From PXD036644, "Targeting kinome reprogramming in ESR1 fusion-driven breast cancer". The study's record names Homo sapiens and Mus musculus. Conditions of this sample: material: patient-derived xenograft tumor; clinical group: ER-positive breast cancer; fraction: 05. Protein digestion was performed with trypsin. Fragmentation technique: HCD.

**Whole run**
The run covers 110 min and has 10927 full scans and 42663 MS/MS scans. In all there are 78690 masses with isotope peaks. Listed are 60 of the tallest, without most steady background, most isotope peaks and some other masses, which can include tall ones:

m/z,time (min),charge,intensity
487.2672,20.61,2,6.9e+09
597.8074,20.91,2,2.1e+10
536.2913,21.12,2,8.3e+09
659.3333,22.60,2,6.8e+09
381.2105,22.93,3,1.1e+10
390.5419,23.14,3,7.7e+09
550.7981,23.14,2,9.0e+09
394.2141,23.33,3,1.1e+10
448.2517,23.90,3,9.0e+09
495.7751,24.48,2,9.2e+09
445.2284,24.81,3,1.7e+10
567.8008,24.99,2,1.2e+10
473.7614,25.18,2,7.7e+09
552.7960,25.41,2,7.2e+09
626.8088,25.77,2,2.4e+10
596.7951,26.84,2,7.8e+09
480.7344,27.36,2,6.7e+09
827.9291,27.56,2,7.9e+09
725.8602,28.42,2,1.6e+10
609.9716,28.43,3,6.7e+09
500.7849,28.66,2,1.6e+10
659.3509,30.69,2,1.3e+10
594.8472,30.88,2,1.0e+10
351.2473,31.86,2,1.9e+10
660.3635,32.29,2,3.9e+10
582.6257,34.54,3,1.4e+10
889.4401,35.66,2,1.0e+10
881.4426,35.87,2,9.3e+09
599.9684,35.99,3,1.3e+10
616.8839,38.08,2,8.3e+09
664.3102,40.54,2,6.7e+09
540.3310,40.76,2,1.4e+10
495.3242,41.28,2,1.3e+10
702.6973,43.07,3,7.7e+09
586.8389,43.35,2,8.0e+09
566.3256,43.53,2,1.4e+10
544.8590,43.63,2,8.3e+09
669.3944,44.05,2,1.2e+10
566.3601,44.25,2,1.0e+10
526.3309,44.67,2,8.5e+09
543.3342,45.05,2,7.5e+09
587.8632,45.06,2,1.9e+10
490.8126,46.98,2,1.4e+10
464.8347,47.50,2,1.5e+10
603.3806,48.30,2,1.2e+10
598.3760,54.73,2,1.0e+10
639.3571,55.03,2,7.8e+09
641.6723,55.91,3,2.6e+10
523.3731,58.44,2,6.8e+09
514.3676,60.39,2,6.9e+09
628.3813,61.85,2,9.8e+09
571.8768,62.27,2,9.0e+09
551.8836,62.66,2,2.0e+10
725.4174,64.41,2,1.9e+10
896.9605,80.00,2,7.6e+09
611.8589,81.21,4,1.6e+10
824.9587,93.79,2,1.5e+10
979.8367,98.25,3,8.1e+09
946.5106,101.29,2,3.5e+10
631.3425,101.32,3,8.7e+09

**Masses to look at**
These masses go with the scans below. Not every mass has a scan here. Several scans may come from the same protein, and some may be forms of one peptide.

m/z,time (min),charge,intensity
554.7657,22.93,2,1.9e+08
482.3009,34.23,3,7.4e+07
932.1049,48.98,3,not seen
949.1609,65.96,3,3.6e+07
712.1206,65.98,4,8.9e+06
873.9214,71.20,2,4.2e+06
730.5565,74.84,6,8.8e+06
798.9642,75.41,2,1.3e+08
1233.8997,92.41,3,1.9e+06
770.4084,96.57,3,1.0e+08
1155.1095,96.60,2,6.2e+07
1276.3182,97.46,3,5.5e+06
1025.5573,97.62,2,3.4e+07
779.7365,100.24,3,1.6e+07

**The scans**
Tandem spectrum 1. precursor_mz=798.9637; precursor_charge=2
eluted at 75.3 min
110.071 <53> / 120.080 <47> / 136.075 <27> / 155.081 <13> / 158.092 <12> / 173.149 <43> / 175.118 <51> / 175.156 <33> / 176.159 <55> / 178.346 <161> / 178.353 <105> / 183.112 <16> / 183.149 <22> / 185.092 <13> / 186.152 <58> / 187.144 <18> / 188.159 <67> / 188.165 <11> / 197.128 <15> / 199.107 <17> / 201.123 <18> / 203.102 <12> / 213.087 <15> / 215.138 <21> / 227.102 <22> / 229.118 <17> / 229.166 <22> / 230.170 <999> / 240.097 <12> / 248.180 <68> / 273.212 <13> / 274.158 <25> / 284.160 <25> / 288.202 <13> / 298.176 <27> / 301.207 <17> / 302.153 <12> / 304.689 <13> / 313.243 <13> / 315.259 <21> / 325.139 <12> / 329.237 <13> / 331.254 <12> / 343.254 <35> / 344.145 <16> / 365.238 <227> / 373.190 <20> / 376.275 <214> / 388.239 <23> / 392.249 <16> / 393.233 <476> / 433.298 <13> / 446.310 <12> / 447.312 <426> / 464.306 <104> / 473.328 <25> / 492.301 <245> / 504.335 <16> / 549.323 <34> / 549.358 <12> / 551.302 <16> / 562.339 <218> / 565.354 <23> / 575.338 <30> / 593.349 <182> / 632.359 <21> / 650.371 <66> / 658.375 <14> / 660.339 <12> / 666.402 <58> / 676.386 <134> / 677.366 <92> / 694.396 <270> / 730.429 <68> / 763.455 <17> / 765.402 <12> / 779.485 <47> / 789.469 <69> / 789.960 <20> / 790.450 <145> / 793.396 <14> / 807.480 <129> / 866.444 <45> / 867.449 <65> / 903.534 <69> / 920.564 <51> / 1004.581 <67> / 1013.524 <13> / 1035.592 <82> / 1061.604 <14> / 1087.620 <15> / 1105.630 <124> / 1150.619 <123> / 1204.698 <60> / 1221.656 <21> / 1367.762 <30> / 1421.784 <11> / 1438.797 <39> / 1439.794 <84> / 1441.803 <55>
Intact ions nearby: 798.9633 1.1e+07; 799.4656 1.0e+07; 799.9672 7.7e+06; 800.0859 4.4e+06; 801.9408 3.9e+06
Call: (+229.16)-YVTTILDDAK(+229.16)
Match probability: 99%
What each peak is: 136.075 is Y immonium | 183.112 is int. VT-H2O | 185.092 is int. TT-H2O | 187.144 is int. TI-CO | 197.128 is int. TI-H2O | 201.123 is int. VT | 203.102 is int. TT | 215.138 is int. TI | 229.118 is int. LD | 230.170 is cleaved tag | 344.145 is int. LDD | 365.238 is a1 | 376.275 is y1 | 393.233 is b1 | 447.312 is y2 | 464.306 is a2 | 492.301 is b2 | 562.339 is y3 | 565.354 is a3 | 575.338 is b3-H2O | 593.349 is b3 | 660.339 is y4-NH3 | 666.402 is a4 | 676.386 is b4-H2O | 677.366 is y4 | 694.396 is b4 | 779.485 is a5 | 789.469 is b5-H2O | 789.960 is precursor-H2O^2 | 790.450 is y5 | 807.480 is b5 | 903.534 is y6 | 920.564 is b6 | 1004.581 is y7 | 1035.592 is b7 | 1087.620 is y8-H2O | 1105.630 is y8 | 1150.619 is b8 | 1204.698 is y9 | 1221.656 is b9

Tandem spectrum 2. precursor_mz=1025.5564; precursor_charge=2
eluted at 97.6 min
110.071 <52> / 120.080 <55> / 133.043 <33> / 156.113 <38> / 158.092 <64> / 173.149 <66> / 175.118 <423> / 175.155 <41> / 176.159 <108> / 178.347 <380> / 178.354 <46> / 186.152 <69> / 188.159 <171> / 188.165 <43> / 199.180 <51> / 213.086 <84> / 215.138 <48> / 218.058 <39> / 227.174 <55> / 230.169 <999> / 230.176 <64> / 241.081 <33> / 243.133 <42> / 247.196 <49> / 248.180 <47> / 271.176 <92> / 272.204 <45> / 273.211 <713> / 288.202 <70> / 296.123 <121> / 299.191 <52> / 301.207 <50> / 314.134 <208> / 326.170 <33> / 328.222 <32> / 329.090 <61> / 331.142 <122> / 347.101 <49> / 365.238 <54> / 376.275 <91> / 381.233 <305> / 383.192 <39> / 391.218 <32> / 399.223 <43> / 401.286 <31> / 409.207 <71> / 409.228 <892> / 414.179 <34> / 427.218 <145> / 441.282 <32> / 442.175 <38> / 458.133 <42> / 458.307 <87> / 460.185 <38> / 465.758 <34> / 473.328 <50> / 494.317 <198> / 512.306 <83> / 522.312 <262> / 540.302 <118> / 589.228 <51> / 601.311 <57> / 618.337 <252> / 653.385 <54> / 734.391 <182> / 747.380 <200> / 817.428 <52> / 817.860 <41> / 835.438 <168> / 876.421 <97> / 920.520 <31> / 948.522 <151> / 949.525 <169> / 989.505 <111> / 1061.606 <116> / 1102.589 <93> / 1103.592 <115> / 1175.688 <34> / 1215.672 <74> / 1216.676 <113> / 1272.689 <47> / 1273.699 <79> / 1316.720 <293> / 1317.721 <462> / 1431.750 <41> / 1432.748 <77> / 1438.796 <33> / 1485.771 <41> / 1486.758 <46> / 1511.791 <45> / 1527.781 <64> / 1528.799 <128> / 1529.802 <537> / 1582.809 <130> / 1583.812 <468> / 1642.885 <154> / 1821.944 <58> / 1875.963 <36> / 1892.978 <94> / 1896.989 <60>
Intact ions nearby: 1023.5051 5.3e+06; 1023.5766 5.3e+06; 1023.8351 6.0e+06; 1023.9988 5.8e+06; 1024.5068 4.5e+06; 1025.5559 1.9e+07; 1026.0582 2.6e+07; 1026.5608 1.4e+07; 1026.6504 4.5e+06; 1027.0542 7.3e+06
Call: no confident match

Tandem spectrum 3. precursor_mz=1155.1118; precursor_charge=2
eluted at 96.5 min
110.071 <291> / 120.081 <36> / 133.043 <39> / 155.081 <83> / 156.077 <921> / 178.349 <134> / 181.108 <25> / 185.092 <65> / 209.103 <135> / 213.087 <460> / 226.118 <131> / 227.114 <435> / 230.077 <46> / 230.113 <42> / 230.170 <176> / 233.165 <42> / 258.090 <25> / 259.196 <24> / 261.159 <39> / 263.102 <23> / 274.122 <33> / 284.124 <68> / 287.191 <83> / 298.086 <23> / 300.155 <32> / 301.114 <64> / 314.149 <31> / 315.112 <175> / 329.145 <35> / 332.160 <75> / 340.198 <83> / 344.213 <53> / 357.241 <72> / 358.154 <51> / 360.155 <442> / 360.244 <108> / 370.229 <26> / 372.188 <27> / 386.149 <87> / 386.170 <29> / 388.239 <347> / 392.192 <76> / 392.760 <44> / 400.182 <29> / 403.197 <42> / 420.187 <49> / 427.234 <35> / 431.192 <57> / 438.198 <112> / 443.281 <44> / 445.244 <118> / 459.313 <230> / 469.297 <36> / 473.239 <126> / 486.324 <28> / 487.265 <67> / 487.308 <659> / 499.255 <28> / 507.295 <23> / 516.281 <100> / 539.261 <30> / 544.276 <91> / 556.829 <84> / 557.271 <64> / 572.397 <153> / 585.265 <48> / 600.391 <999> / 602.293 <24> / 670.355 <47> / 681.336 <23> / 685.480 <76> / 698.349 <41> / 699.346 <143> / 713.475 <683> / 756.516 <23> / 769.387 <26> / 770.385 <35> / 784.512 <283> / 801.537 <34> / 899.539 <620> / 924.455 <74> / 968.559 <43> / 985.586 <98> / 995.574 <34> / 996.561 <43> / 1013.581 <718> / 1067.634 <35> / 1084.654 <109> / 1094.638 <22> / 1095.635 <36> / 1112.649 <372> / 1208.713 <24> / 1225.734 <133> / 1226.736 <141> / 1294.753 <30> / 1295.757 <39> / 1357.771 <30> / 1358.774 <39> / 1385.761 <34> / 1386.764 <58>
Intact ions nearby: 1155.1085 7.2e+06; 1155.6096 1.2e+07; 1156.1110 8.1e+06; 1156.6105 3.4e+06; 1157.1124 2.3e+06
Call: (+229.16)-GTVLLADNVIC(+57.02)PGAPDFLAH
Match probability: 99%
What each peak is: 110.071 is H immonium | 120.081 is F immonium | 133.043 is C(cam) immonium | 155.081 is int. PG | 156.077 is y1 | 185.092 is int. PD-CO | 209.103 is y2-H2O | 213.087 is int. PD | 226.118 is int. PGA | 227.114 is y2 | 230.077 is int. DN | 230.170 is cleaved tag | 233.165 is int. FL-CO | 258.090 is int. C(+57.02)P | 259.196 is a1 | 261.159 is int. FL | 263.102 is int. DF | 274.122 is int. IC(+57.02) | 284.124 is int. APD | 287.191 is b1 | 300.155 is int. LAD | 301.114 is int. ADN | 315.112 is int. C(+57.02)PG | 329.145 is int. DNV | 340.198 is y3 | 360.155 is int. PDF | 360.244 is a2 | 370.229 is b2-H2O | 386.149 is int. C(+57.02)PGA | 388.239 is b2 | 400.182 is int. ADNV | 431.192 is int. APDF | 438.198 is int. PGAPD | 459.313 is a3 | 469.297 is b3-H2O | 473.239 is int. PDFL | 487.265 is y4 | 487.308 is b3 | 544.276 is int. PDFLA | 572.397 is a4 | 585.265 is int. PGAPDF | 600.391 is b4 | 602.293 is y5 | 681.336 is y6-H2O | 685.480 is a5 | 699.346 is y6 | 713.475 is b5 | 756.516 is a6 | 770.385 is y7 | 784.512 is b6 | 899.539 is b7 | 924.455 is y9 | 985.586 is a8 | 995.574 is b8-H2O | 996.561 is b8-NH3 | 1013.581 is b8 | 1084.654 is a9 | 1094.638 is b9-H2O | 1112.649 is b9 | 1208.713 is b10-NH3 | 1225.734 is b10 | 1226.736 is b10 M+1 | 1357.771 is a11 | 1358.774 is a11 M+1 | 1385.761 is b11

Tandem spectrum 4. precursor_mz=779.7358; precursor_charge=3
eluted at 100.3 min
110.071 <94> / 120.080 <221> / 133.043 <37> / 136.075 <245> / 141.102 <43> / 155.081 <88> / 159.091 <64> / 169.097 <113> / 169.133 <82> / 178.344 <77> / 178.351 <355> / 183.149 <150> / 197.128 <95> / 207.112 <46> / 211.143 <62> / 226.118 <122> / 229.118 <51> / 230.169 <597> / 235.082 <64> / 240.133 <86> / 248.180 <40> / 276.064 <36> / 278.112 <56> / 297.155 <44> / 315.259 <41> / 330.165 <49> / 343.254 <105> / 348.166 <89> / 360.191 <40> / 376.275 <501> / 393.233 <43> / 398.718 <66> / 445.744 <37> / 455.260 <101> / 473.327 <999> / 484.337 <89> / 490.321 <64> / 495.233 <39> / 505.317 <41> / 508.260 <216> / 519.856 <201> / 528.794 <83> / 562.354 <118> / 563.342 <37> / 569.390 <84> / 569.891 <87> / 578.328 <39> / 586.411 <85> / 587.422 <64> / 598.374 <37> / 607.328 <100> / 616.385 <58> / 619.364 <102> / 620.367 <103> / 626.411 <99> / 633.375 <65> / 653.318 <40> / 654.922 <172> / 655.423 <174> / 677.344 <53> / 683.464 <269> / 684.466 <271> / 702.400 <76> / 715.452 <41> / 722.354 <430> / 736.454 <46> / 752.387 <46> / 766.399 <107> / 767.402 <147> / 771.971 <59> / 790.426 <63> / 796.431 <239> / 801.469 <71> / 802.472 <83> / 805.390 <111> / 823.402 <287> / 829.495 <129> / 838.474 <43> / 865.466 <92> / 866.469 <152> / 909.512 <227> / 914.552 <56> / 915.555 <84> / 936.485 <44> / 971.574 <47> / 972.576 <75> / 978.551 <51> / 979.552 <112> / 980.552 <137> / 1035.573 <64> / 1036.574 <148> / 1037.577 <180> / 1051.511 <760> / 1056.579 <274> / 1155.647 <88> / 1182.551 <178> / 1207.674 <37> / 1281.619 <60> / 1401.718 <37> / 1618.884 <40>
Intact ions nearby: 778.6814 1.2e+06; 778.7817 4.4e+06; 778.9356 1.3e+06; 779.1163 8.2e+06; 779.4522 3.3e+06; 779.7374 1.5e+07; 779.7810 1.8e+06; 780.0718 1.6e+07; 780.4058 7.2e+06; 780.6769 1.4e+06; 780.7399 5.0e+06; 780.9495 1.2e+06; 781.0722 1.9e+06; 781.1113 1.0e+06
Call: (+229.16)-YDVDTLDMVFLD(-18.01)HWK(+229.16)
Match probability: 90%
What each peak is: 110.071 is H immonium | 120.080 is F immonium | 136.075 is Y immonium | 159.091 is W immonium | 230.169 is cleaved tag | 330.165 is int. DTL | 348.166 is int. LD(-18.01)H | 376.275 is y1 | 393.233 is b1 | 398.718 is y4^2 | 455.260 is y5^2 | 495.233 is int. FLD(-18.01)H | 508.260 is b2 | 528.794 is y6^2 | 562.354 is y2 | 578.328 is y7^2 | 607.328 is b3 | 722.354 is b4 | 796.431 is y4 | 805.390 is b5-H2O | 823.402 is b5 | 909.512 is y5 | 936.485 is b6 | 1051.511 is b7 | 1056.579 is y6 | 1155.647 is y7 | 1182.551 is b8 | 1281.619 is b9 | 1401.718 is y9

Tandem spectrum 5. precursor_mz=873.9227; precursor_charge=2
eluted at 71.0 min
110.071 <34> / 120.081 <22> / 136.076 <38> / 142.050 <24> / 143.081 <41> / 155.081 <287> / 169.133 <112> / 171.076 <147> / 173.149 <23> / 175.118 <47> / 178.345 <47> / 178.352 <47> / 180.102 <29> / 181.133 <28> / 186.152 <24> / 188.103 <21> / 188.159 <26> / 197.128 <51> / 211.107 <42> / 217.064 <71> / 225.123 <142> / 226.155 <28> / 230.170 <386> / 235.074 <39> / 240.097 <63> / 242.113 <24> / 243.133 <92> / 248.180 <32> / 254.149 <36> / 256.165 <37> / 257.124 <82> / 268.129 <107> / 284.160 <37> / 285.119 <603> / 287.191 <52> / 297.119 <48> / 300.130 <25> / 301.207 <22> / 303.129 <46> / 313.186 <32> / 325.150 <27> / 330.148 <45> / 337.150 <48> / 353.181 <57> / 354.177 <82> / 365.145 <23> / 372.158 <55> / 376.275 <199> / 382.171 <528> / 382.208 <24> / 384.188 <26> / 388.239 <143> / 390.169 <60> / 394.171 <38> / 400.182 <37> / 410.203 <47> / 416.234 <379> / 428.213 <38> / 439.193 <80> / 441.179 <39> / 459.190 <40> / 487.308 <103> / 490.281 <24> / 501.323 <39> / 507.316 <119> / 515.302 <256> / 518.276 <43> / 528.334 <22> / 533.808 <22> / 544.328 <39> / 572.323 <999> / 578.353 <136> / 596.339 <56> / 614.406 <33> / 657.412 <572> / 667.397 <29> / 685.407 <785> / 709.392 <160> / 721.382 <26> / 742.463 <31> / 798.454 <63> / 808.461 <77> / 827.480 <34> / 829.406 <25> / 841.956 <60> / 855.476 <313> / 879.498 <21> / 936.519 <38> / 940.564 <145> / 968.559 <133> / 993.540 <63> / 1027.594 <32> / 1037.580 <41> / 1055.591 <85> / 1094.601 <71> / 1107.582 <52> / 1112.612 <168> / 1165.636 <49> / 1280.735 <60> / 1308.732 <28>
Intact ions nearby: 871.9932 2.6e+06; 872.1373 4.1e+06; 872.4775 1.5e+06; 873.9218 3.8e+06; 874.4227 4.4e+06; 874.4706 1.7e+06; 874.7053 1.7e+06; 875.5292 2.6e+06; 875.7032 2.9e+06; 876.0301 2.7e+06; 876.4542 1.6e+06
Call: (+42.01)-SIM(+15.99)SYNGGAVMAMK(+229.16)
Match probability: 90%
What each peak is: 136.076 is Y immonium | 225.123 is b2-H2O | 230.170 is cleaved tag | 243.133 is b2 | 372.158 is b3-H2O | 376.275 is y1 | 390.169 is b3 | 459.190 is b4-H2O | 507.316 is y2 | 578.353 is y3 | 709.392 is y4 | 808.461 is y5 | 879.498 is y6 | 936.519 is y7 | 993.540 is y8 | 1107.582 is y9

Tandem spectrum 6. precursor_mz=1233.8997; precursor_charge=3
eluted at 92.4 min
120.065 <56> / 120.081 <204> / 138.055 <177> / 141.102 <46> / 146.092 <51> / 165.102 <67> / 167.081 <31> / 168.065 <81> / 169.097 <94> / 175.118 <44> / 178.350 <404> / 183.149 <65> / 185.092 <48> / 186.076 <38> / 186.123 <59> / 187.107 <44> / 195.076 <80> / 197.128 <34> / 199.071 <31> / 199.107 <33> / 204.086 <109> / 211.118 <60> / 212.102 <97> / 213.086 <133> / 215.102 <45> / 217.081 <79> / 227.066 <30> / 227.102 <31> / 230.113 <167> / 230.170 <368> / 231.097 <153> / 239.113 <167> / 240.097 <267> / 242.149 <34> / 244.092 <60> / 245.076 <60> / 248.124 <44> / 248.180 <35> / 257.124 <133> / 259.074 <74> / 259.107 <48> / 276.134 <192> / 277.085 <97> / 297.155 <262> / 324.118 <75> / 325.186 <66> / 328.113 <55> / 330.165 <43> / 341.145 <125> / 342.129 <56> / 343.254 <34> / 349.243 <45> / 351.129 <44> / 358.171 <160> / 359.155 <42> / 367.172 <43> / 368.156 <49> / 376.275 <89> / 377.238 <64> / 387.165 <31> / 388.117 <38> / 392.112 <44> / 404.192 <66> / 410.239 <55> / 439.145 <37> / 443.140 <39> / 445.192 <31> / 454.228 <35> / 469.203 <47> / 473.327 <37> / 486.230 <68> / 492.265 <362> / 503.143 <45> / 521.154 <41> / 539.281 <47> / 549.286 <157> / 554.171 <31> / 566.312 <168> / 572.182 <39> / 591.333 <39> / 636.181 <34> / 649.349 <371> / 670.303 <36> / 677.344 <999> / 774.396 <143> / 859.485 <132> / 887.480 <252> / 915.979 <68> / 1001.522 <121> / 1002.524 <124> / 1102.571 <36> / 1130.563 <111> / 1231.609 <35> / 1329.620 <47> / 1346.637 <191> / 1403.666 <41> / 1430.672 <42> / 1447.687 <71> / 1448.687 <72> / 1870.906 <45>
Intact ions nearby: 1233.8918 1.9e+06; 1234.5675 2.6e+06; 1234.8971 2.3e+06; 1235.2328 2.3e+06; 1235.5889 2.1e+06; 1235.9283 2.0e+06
Call: no confident match

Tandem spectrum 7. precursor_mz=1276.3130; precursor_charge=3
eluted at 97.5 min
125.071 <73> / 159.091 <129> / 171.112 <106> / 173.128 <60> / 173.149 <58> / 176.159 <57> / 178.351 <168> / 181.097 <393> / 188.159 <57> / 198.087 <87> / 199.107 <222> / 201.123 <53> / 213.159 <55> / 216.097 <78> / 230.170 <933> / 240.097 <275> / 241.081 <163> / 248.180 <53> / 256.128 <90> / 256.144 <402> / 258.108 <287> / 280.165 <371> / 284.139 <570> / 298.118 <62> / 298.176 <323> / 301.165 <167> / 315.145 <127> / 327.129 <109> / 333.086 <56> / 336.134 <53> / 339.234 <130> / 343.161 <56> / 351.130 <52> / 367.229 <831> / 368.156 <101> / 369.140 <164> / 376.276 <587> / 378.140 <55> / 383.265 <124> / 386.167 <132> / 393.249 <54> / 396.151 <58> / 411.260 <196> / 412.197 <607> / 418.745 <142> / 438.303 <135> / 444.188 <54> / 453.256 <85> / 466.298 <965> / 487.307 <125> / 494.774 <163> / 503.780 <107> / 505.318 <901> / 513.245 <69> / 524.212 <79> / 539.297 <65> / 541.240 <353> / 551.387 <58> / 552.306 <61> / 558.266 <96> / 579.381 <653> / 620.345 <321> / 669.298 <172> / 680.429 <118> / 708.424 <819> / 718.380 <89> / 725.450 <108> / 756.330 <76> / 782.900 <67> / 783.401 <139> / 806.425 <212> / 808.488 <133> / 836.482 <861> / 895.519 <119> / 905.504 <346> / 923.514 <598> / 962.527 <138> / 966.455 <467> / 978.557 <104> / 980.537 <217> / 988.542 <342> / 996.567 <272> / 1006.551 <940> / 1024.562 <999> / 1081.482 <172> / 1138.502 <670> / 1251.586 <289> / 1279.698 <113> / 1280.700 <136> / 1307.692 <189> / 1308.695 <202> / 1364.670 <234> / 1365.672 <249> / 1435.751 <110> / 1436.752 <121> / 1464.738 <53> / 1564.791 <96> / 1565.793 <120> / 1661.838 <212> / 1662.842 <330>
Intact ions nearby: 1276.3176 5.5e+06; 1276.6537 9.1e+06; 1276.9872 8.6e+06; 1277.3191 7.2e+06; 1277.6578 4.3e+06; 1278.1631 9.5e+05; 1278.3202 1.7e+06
Call: (+229.16)-HVLEQSTPWQEQSSVSLPTVLLGDC(+57.02)WDEK(+229.16)
Match probability: 99%
What each peak is: 159.091 is W immonium | 171.112 is int. LG | 173.128 is int. SL-CO | 181.097 is int. TP-H2O | 198.087 is int. QS-H2O | 199.107 is int. TP | 201.123 is int. SL | 213.159 is int. VL | 216.097 is int. QS | 230.170 is cleaved tag | 240.097 is int. EQ-H2O | 256.144 is int. PW-CO | 258.108 is int. EQ | 280.165 is int. SLP-H2O | 284.139 is int. PW | 298.176 is int. SLP | 315.145 is int. WQ | 333.086 is int. GDC(+57.02) | 339.234 is a1 | 367.229 is b1 | 368.156 is int. QEQ-H2O | 376.276 is y1 | 383.265 is int. VLLG | 386.167 is int. QEQ | 411.260 is int. LPTV | 412.197 is int. PWQ | 418.745 is b5^2 | 438.303 is a2 | 444.188 is int. WQE | 453.256 is b6-H2O^2 | 466.298 is b2 | 487.307 is y2-H2O | 503.780 is b7-H2O^2 | 505.318 is y2 | 513.245 is int. TPWQ | 541.240 is y6^2 | 551.387 is a3 | 552.306 is b8-H2O^2 | 579.381 is b3 | 620.345 is y3 | 669.298 is int. PWQEQ | 680.429 is a4 | 708.424 is b4 | 718.380 is b10^2 | 756.330 is int. PWQEQS | 782.900 is b11^2 | 806.425 is y4 | 808.488 is a5 | 836.482 is b5 | 895.519 is a6 | 905.504 is b6-H2O | 923.514 is b6 | 966.455 is y5 | 996.567 is a7 | 1006.551 is b7-H2O | 1024.562 is b7 | 1081.482 is y6 | 1138.502 is y7 | 1251.586 is y8 | 1279.698 is a9 | 1280.700 is a9 M+1 | 1307.692 is b9 | 1308.695 is b9 M+1 | 1364.670 is y9 | 1365.672 is y9 M+1 | 1435.751 is b10 | 1436.752 is b10 M+1 | 1564.791 is b11 | 1565.793 is b11 M+1 | 1661.838 is y12 | 1662.842 is y12 M+1

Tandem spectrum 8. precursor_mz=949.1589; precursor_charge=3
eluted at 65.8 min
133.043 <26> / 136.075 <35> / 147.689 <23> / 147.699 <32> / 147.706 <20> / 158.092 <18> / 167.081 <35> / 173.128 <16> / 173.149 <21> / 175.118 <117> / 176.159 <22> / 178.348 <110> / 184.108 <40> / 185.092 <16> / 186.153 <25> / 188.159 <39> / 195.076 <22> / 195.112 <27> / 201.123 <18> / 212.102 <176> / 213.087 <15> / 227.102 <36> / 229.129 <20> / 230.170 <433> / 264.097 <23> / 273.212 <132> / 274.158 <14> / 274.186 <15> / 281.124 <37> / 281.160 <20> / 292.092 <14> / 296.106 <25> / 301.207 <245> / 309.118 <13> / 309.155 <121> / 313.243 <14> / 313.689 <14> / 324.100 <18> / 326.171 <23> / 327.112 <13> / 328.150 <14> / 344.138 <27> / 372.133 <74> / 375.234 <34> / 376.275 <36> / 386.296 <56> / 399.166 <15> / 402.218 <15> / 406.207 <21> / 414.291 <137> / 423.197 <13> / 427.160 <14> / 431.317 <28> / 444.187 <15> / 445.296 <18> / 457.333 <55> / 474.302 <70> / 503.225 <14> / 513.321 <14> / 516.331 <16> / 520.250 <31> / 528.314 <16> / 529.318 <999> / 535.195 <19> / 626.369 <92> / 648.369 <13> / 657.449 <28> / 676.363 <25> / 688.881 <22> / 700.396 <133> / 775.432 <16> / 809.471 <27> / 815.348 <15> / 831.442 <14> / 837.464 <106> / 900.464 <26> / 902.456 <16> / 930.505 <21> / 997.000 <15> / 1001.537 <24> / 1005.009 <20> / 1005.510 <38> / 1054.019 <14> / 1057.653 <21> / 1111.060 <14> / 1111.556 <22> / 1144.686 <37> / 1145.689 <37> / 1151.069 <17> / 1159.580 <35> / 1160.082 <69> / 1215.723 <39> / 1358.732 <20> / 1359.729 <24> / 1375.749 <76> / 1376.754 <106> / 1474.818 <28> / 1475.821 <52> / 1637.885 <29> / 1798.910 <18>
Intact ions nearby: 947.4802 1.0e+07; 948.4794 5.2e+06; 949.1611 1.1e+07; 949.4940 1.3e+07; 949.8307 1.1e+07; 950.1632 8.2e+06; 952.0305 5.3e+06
Call: (+229.16)-ALDPPNPNC(+57.02)YVC(+57.02)ASK(+229.16)PEVTVR
Match probability: 99%
What each peak is: 133.043 is C(cam) immonium | 136.075 is Y immonium | 158.092 is y1-NH3 | 173.128 is int. VT-CO | 175.118 is y1 | 184.108 is int. PN-CO | 185.092 is int. DP-CO | 195.112 is int. PP | 201.123 is int. VT | 212.102 is int. PN | 213.087 is int. DP | 227.102 is int. PE | 230.170 is cleaved tag | 273.212 is a1 | 274.186 is y2 | 296.106 is int. C(+57.02)Y-CO | 301.207 is b1 | 309.155 is int. PPN | 324.100 is int. C(+57.02)Y | 326.171 is int. LDP | 372.133 is int. PNC(+57.02) | 375.234 is y3 | 386.296 is a2 | 406.207 is int. PPNP | 414.291 is b2 | 423.197 is int. PNPN | 445.296 is int. SK(+229.16) | 474.302 is y4 | 516.331 is int. ASK(+229.16) | 520.250 is int. PPNPN | 529.318 is b3 | 535.195 is int. PNC(+57.02)Y | 626.369 is b4 | 676.363 is int. C(+57.02)ASK(+229.16) | 700.396 is y6 | 809.471 is a6 | 837.464 is b6 | 1005.009 is y15^2 | 1005.510 is y15^2 M+1 | 1057.653 is y7 | 1144.686 is y8 | 1145.689 is y8 M+1 | 1215.723 is y9 | 1358.732 is y10-NH3 | 1359.729 is y10-NH3 M+1 | 1375.749 is y10 | 1376.754 is y10 M+1 | 1474.818 is y11 | 1637.885 is y12

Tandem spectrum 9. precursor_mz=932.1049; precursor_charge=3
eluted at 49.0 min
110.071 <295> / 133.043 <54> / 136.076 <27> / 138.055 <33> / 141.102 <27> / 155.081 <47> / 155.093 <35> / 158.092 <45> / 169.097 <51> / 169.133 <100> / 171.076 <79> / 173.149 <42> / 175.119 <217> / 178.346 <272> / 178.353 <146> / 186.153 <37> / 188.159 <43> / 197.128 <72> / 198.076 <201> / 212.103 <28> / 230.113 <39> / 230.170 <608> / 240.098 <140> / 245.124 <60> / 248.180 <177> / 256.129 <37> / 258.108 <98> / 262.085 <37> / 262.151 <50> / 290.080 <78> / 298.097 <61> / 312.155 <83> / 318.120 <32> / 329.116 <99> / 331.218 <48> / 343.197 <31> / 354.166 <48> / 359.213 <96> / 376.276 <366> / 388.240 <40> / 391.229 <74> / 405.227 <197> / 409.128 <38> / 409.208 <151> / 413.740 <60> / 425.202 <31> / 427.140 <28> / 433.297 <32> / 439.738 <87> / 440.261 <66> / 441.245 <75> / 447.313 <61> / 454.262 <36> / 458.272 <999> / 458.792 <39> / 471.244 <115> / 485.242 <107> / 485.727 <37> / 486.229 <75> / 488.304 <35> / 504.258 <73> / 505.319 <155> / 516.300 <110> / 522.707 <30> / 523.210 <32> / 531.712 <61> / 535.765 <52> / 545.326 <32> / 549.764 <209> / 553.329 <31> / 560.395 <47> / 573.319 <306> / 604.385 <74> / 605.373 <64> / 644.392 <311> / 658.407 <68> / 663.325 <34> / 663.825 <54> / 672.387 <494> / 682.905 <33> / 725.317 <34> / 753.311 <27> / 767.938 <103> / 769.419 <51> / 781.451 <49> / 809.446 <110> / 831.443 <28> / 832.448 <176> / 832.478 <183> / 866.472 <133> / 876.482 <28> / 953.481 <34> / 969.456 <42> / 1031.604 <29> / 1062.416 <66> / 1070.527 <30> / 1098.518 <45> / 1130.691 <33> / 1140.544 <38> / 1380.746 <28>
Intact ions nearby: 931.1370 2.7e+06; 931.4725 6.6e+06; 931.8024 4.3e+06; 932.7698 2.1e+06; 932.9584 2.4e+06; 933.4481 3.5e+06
Call: (+229.16)-GTQGVHC(+57.02)EINVDDC(+57.02)NPPVDPVSR
Match probability: 99%
What each peak is: 110.071 is H immonium | 133.043 is C(cam) immonium | 158.092 is y1-NH3 | 175.119 is y1 | 230.170 is cleaved tag | 245.124 is y2-NH3 | 262.151 is y2 | 312.155 is int. PVD | 388.240 is b2 | 405.227 is b6^2 | 409.128 is int. HC(+57.02)E-H2O | 409.208 is int. PPVD | 427.140 is int. HC(+57.02)E | 440.261 is y4-H2O | 441.245 is y4-NH3 | 458.272 is y4 | 485.242 is b7^2 | 488.304 is a3 | 516.300 is b3 | 545.326 is a4 | 549.764 is b8^2 | 573.319 is b4 | 644.392 is a5 | 663.325 is b10^2 | 663.825 is b10^2 M+1 | 672.387 is b5 | 769.419 is y7 | 781.451 is a6 | 809.446 is b6 | 866.472 is y8 | 1070.527 is a8 | 1098.518 is b8 | 1140.544 is y10

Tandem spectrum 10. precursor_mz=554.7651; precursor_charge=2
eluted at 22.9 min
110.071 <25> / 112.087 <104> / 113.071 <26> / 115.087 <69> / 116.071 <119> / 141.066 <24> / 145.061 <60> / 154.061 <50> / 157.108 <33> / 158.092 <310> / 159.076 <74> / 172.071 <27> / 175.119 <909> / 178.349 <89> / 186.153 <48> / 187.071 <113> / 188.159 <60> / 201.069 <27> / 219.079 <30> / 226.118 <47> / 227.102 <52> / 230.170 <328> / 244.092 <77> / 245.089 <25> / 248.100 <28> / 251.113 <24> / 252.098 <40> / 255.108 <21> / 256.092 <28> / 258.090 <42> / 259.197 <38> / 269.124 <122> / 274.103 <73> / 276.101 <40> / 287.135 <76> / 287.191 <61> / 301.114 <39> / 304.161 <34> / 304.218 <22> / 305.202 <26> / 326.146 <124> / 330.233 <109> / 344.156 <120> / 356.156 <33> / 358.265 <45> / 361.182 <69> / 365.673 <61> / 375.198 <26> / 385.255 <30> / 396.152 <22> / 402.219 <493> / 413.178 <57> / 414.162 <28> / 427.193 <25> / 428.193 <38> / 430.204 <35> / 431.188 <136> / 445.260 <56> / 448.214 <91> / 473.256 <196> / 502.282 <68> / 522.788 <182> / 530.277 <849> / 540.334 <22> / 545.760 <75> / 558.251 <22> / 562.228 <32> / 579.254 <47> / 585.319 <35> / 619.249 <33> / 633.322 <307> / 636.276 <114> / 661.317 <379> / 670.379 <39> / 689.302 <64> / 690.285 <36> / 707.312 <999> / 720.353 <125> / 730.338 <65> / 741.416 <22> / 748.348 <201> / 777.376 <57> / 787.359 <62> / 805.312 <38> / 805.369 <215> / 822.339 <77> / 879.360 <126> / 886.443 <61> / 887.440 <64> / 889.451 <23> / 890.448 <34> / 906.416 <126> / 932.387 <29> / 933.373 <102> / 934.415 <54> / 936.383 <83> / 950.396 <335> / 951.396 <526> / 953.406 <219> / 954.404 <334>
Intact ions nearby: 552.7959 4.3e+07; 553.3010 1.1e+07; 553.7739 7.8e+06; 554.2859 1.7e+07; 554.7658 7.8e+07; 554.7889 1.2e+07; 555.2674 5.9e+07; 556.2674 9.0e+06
Call: (+229.16)-GDAGMSGER
Match probability: 99%
What each peak is: 112.087 is R-NH3 immonium | 145.061 is int. SG | 157.108 is y1-H2O | 158.092 is y1-NH3 | 159.076 is int. DA-CO | 175.119 is y1 | 187.071 is int. DA | 201.069 is int. MS-H2O | 219.079 is int. MS | 230.170 is cleaved tag | 244.092 is int. DAG | 256.092 is int. SGE-H2O | 258.090 is int. GMS-H2O | 259.197 is a1 | 274.103 is int. SGE | 276.101 is int. GMS | 287.135 is y2-NH3 | 287.191 is b1 | 304.161 is y2 | 344.156 is y3-NH3 | 361.182 is y3 | 402.219 is b2 | 430.204 is y4-H2O | 431.188 is y4-NH3 | 445.260 is a3 | 448.214 is y4 | 473.256 is b3 | 502.282 is a4 | 530.277 is b4 | 545.760 is precursor-H2O^2 | 562.228 is y5-NH3 | 579.254 is y5 | 619.249 is y6-NH3 | 633.322 is a5 | 636.276 is y6 | 661.317 is b5 | 689.302 is y7-H2O | 690.285 is y7-NH3 | 707.312 is y7 | 720.353 is a6 | 730.338 is b6-H2O | 748.348 is b6 | 777.376 is a7 | 787.359 is b7-H2O | 805.312 is y8-NH3 | 805.369 is b7 | 822.339 is y8 | 906.416 is a8 | 934.415 is b8

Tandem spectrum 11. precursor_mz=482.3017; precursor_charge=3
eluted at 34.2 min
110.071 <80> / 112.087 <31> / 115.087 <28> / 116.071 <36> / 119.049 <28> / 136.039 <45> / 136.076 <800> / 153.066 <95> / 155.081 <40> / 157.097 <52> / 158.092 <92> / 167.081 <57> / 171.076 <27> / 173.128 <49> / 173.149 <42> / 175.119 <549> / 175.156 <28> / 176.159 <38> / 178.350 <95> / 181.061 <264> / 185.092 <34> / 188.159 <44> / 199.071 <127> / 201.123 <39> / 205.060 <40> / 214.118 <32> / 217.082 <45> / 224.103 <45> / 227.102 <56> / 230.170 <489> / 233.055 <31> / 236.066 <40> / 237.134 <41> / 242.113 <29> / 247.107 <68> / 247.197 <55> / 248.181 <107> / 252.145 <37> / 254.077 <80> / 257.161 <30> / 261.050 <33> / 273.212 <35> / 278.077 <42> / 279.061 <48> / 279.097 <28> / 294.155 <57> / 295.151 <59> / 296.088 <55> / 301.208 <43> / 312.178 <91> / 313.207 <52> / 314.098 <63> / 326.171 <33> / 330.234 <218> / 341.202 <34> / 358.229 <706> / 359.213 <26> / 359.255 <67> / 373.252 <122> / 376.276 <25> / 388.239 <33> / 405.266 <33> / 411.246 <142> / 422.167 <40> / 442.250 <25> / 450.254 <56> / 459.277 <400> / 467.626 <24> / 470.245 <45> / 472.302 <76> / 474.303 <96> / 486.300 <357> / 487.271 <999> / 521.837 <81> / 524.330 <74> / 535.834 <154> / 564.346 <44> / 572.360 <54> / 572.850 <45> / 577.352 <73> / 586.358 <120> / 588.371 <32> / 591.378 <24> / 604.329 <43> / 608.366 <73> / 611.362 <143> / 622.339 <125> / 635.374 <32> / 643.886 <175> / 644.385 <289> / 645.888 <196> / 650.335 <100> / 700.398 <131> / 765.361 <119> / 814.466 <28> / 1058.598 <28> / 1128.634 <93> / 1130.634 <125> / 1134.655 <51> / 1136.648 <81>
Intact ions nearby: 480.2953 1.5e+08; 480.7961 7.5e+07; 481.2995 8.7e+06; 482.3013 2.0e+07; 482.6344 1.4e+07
Compared with scan 8, the neutral mass is about 1400.57 Da lighter. Recurring here: scan 8's b1, y1, y4 and y6.
Call: (+229.16)-ASK(+229.16)PEVTVR
Match probability: 99%
What each peak is: 112.087 is R-NH3 immonium | 158.092 is y1-NH3 | 175.119 is y1 | 230.170 is cleaved tag | 257.161 is y2-NH3 | 273.212 is a1 | 301.208 is b1 | 373.252 is b3^2 | 388.239 is b2 | 474.303 is y4 | 486.300 is b5^2 | 535.834 is b6^2 | 572.850 is y8^2 | 577.352 is b7-H2O^2 | 586.358 is b7^2 | 700.398 is y6

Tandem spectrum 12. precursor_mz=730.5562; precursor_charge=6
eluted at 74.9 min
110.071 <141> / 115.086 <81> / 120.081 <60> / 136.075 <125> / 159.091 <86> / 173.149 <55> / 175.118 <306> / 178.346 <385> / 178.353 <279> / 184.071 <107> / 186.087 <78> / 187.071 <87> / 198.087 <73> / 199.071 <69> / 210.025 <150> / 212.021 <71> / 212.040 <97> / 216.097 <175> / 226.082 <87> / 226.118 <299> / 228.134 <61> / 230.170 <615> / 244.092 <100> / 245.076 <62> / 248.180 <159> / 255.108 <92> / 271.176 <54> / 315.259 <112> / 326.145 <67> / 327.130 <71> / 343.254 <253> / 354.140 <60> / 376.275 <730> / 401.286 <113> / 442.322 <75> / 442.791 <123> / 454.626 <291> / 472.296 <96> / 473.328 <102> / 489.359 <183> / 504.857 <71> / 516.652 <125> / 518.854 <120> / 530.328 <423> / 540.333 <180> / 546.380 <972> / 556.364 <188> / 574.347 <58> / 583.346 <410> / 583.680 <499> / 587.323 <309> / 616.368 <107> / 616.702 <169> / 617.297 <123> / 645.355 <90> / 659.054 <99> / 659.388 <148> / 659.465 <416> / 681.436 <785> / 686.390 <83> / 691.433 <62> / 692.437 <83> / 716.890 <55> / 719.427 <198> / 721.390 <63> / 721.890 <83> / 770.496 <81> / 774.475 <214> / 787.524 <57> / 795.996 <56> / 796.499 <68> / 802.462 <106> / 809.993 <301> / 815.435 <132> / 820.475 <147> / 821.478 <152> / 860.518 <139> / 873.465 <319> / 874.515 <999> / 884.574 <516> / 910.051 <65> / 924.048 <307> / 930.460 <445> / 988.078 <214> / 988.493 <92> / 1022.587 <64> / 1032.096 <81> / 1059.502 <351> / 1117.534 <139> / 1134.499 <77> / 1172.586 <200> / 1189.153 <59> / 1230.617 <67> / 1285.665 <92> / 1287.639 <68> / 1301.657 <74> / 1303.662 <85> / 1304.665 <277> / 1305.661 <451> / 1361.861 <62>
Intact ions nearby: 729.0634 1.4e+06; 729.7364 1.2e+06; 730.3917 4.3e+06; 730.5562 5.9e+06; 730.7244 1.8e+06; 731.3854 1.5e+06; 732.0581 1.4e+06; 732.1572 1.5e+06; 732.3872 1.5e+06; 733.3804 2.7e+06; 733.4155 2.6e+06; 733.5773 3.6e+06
Call: (+229.16)-RK(+229.16)PPVPLDWAEVQSQGEETNASDQQNEPQLGLK(+229.16) as its M+2 isotope
Match probability: 55%
Other candidates: (+229.16)-RK(+229.16)PPVPLDWAEVQSQGEETN(+0.98)ASDQQNEPQLGLK(+229.16) as its M+1 isotope, probability 10%; (+229.16)-RK(+229.16)PPVPLDWAEVQSQ(+0.98)GEETNASDQQNEPQLGLK(+229.16) as its M+1 isotope, probability 10%; (+229.16)-RK(+229.16)PPVPLDWAEVQSQGEETNASDQQN(+0.98)EPQLGLK(+229.16) as its M+1 isotope, probability 5%
What each peak is (best match): 159.091 is W immonium | 230.170 is cleaved tag | 376.275 is y1 | 442.791 is y6^2 | 454.626 is b8^3 | 489.359 is y2 | 516.652 is b9^3 | 518.854 is b5^2 | 540.333 is b10^3 | 546.380 is y3 | 583.346 is b11^3 | 583.680 is b11^3 M+1 | 616.368 is b12^3 | 616.702 is b12^3 M+1 | 659.054 is b13^3 | 659.388 is b13^3 M+1 | 659.465 is y4 | 681.436 is b8^2 | 770.496 is y5-NH3 | 774.475 is b9^2 | 787.524 is y5 | 809.993 is b10^2 | 874.515 is b11^2 | 884.574 is y6 | 924.048 is b12^2 | 988.078 is b13^2 | 1022.587 is b14-H2O^2 | 1361.861 is b8

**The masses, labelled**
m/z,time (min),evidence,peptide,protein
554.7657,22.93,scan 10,(+229.16)-GDAGMSGER,Col4a2
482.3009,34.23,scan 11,(+229.16)-ASK(+229.16)PEVTVR,UBA2
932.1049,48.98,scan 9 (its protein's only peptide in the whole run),(+229.16)-GTQGVHC(+57.02)EINVDDC(+57.02)NPPVDPVSR,NOTCH1 (rests on one peptide)
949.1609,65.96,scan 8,(+229.16)-ALDPPNPNC(+57.02)YVC(+57.02)ASK(+229.16)PEVTVR,UBA2
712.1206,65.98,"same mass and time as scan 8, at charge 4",(+229.16)-ALDPPNPNC(+57.02)YVC(+57.02)ASK(+229.16)PEVTVR,UBA2
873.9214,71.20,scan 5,(+42.01)-SIM(+15.99)SYNGGAVMAMK(+229.16),PSMB3
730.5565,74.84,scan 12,(+229.16)-RK(+229.16)PPVPLDWAEVQSQGEETNASDQQNEPQLGLK(+229.16) as its M+2 isotope (uncertain),UBA2
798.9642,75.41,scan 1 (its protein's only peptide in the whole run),(+229.16)-YVTTILDDAK(+229.16),TAF9B (or a close relative) (rests on one peptide)
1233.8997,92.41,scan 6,unknown,-
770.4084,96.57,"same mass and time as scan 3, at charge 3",(+229.16)-GTVLLADNVIC(+57.02)PGAPDFLAH,COMT
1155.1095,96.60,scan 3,(+229.16)-GTVLLADNVIC(+57.02)PGAPDFLAH,COMT
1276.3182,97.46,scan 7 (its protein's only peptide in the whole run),(+229.16)-HVLEQSTPWQEQSSVSLPTVLLGDC(+57.02)WDEK(+229.16),Gsdmd (rests on one peptide)
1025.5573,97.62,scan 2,unknown,-
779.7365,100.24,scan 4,(+229.16)-YDVDTLDMVFLD(-18.01)HWK(+229.16),COMT

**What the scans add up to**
- Scans 3 and 4: 2 peptides of Catechol O-methyltransferase (COMT, P21964). These scans cover residues 180-194 and 213-232 of its 271 residues.
- Scans 8, 11 and 12: 3 peptides of SUMO-activating enzyme subunit 2 (UBA2, Q9UBT2). These scans cover residues 276-308 and 433-453 of its 640 residues.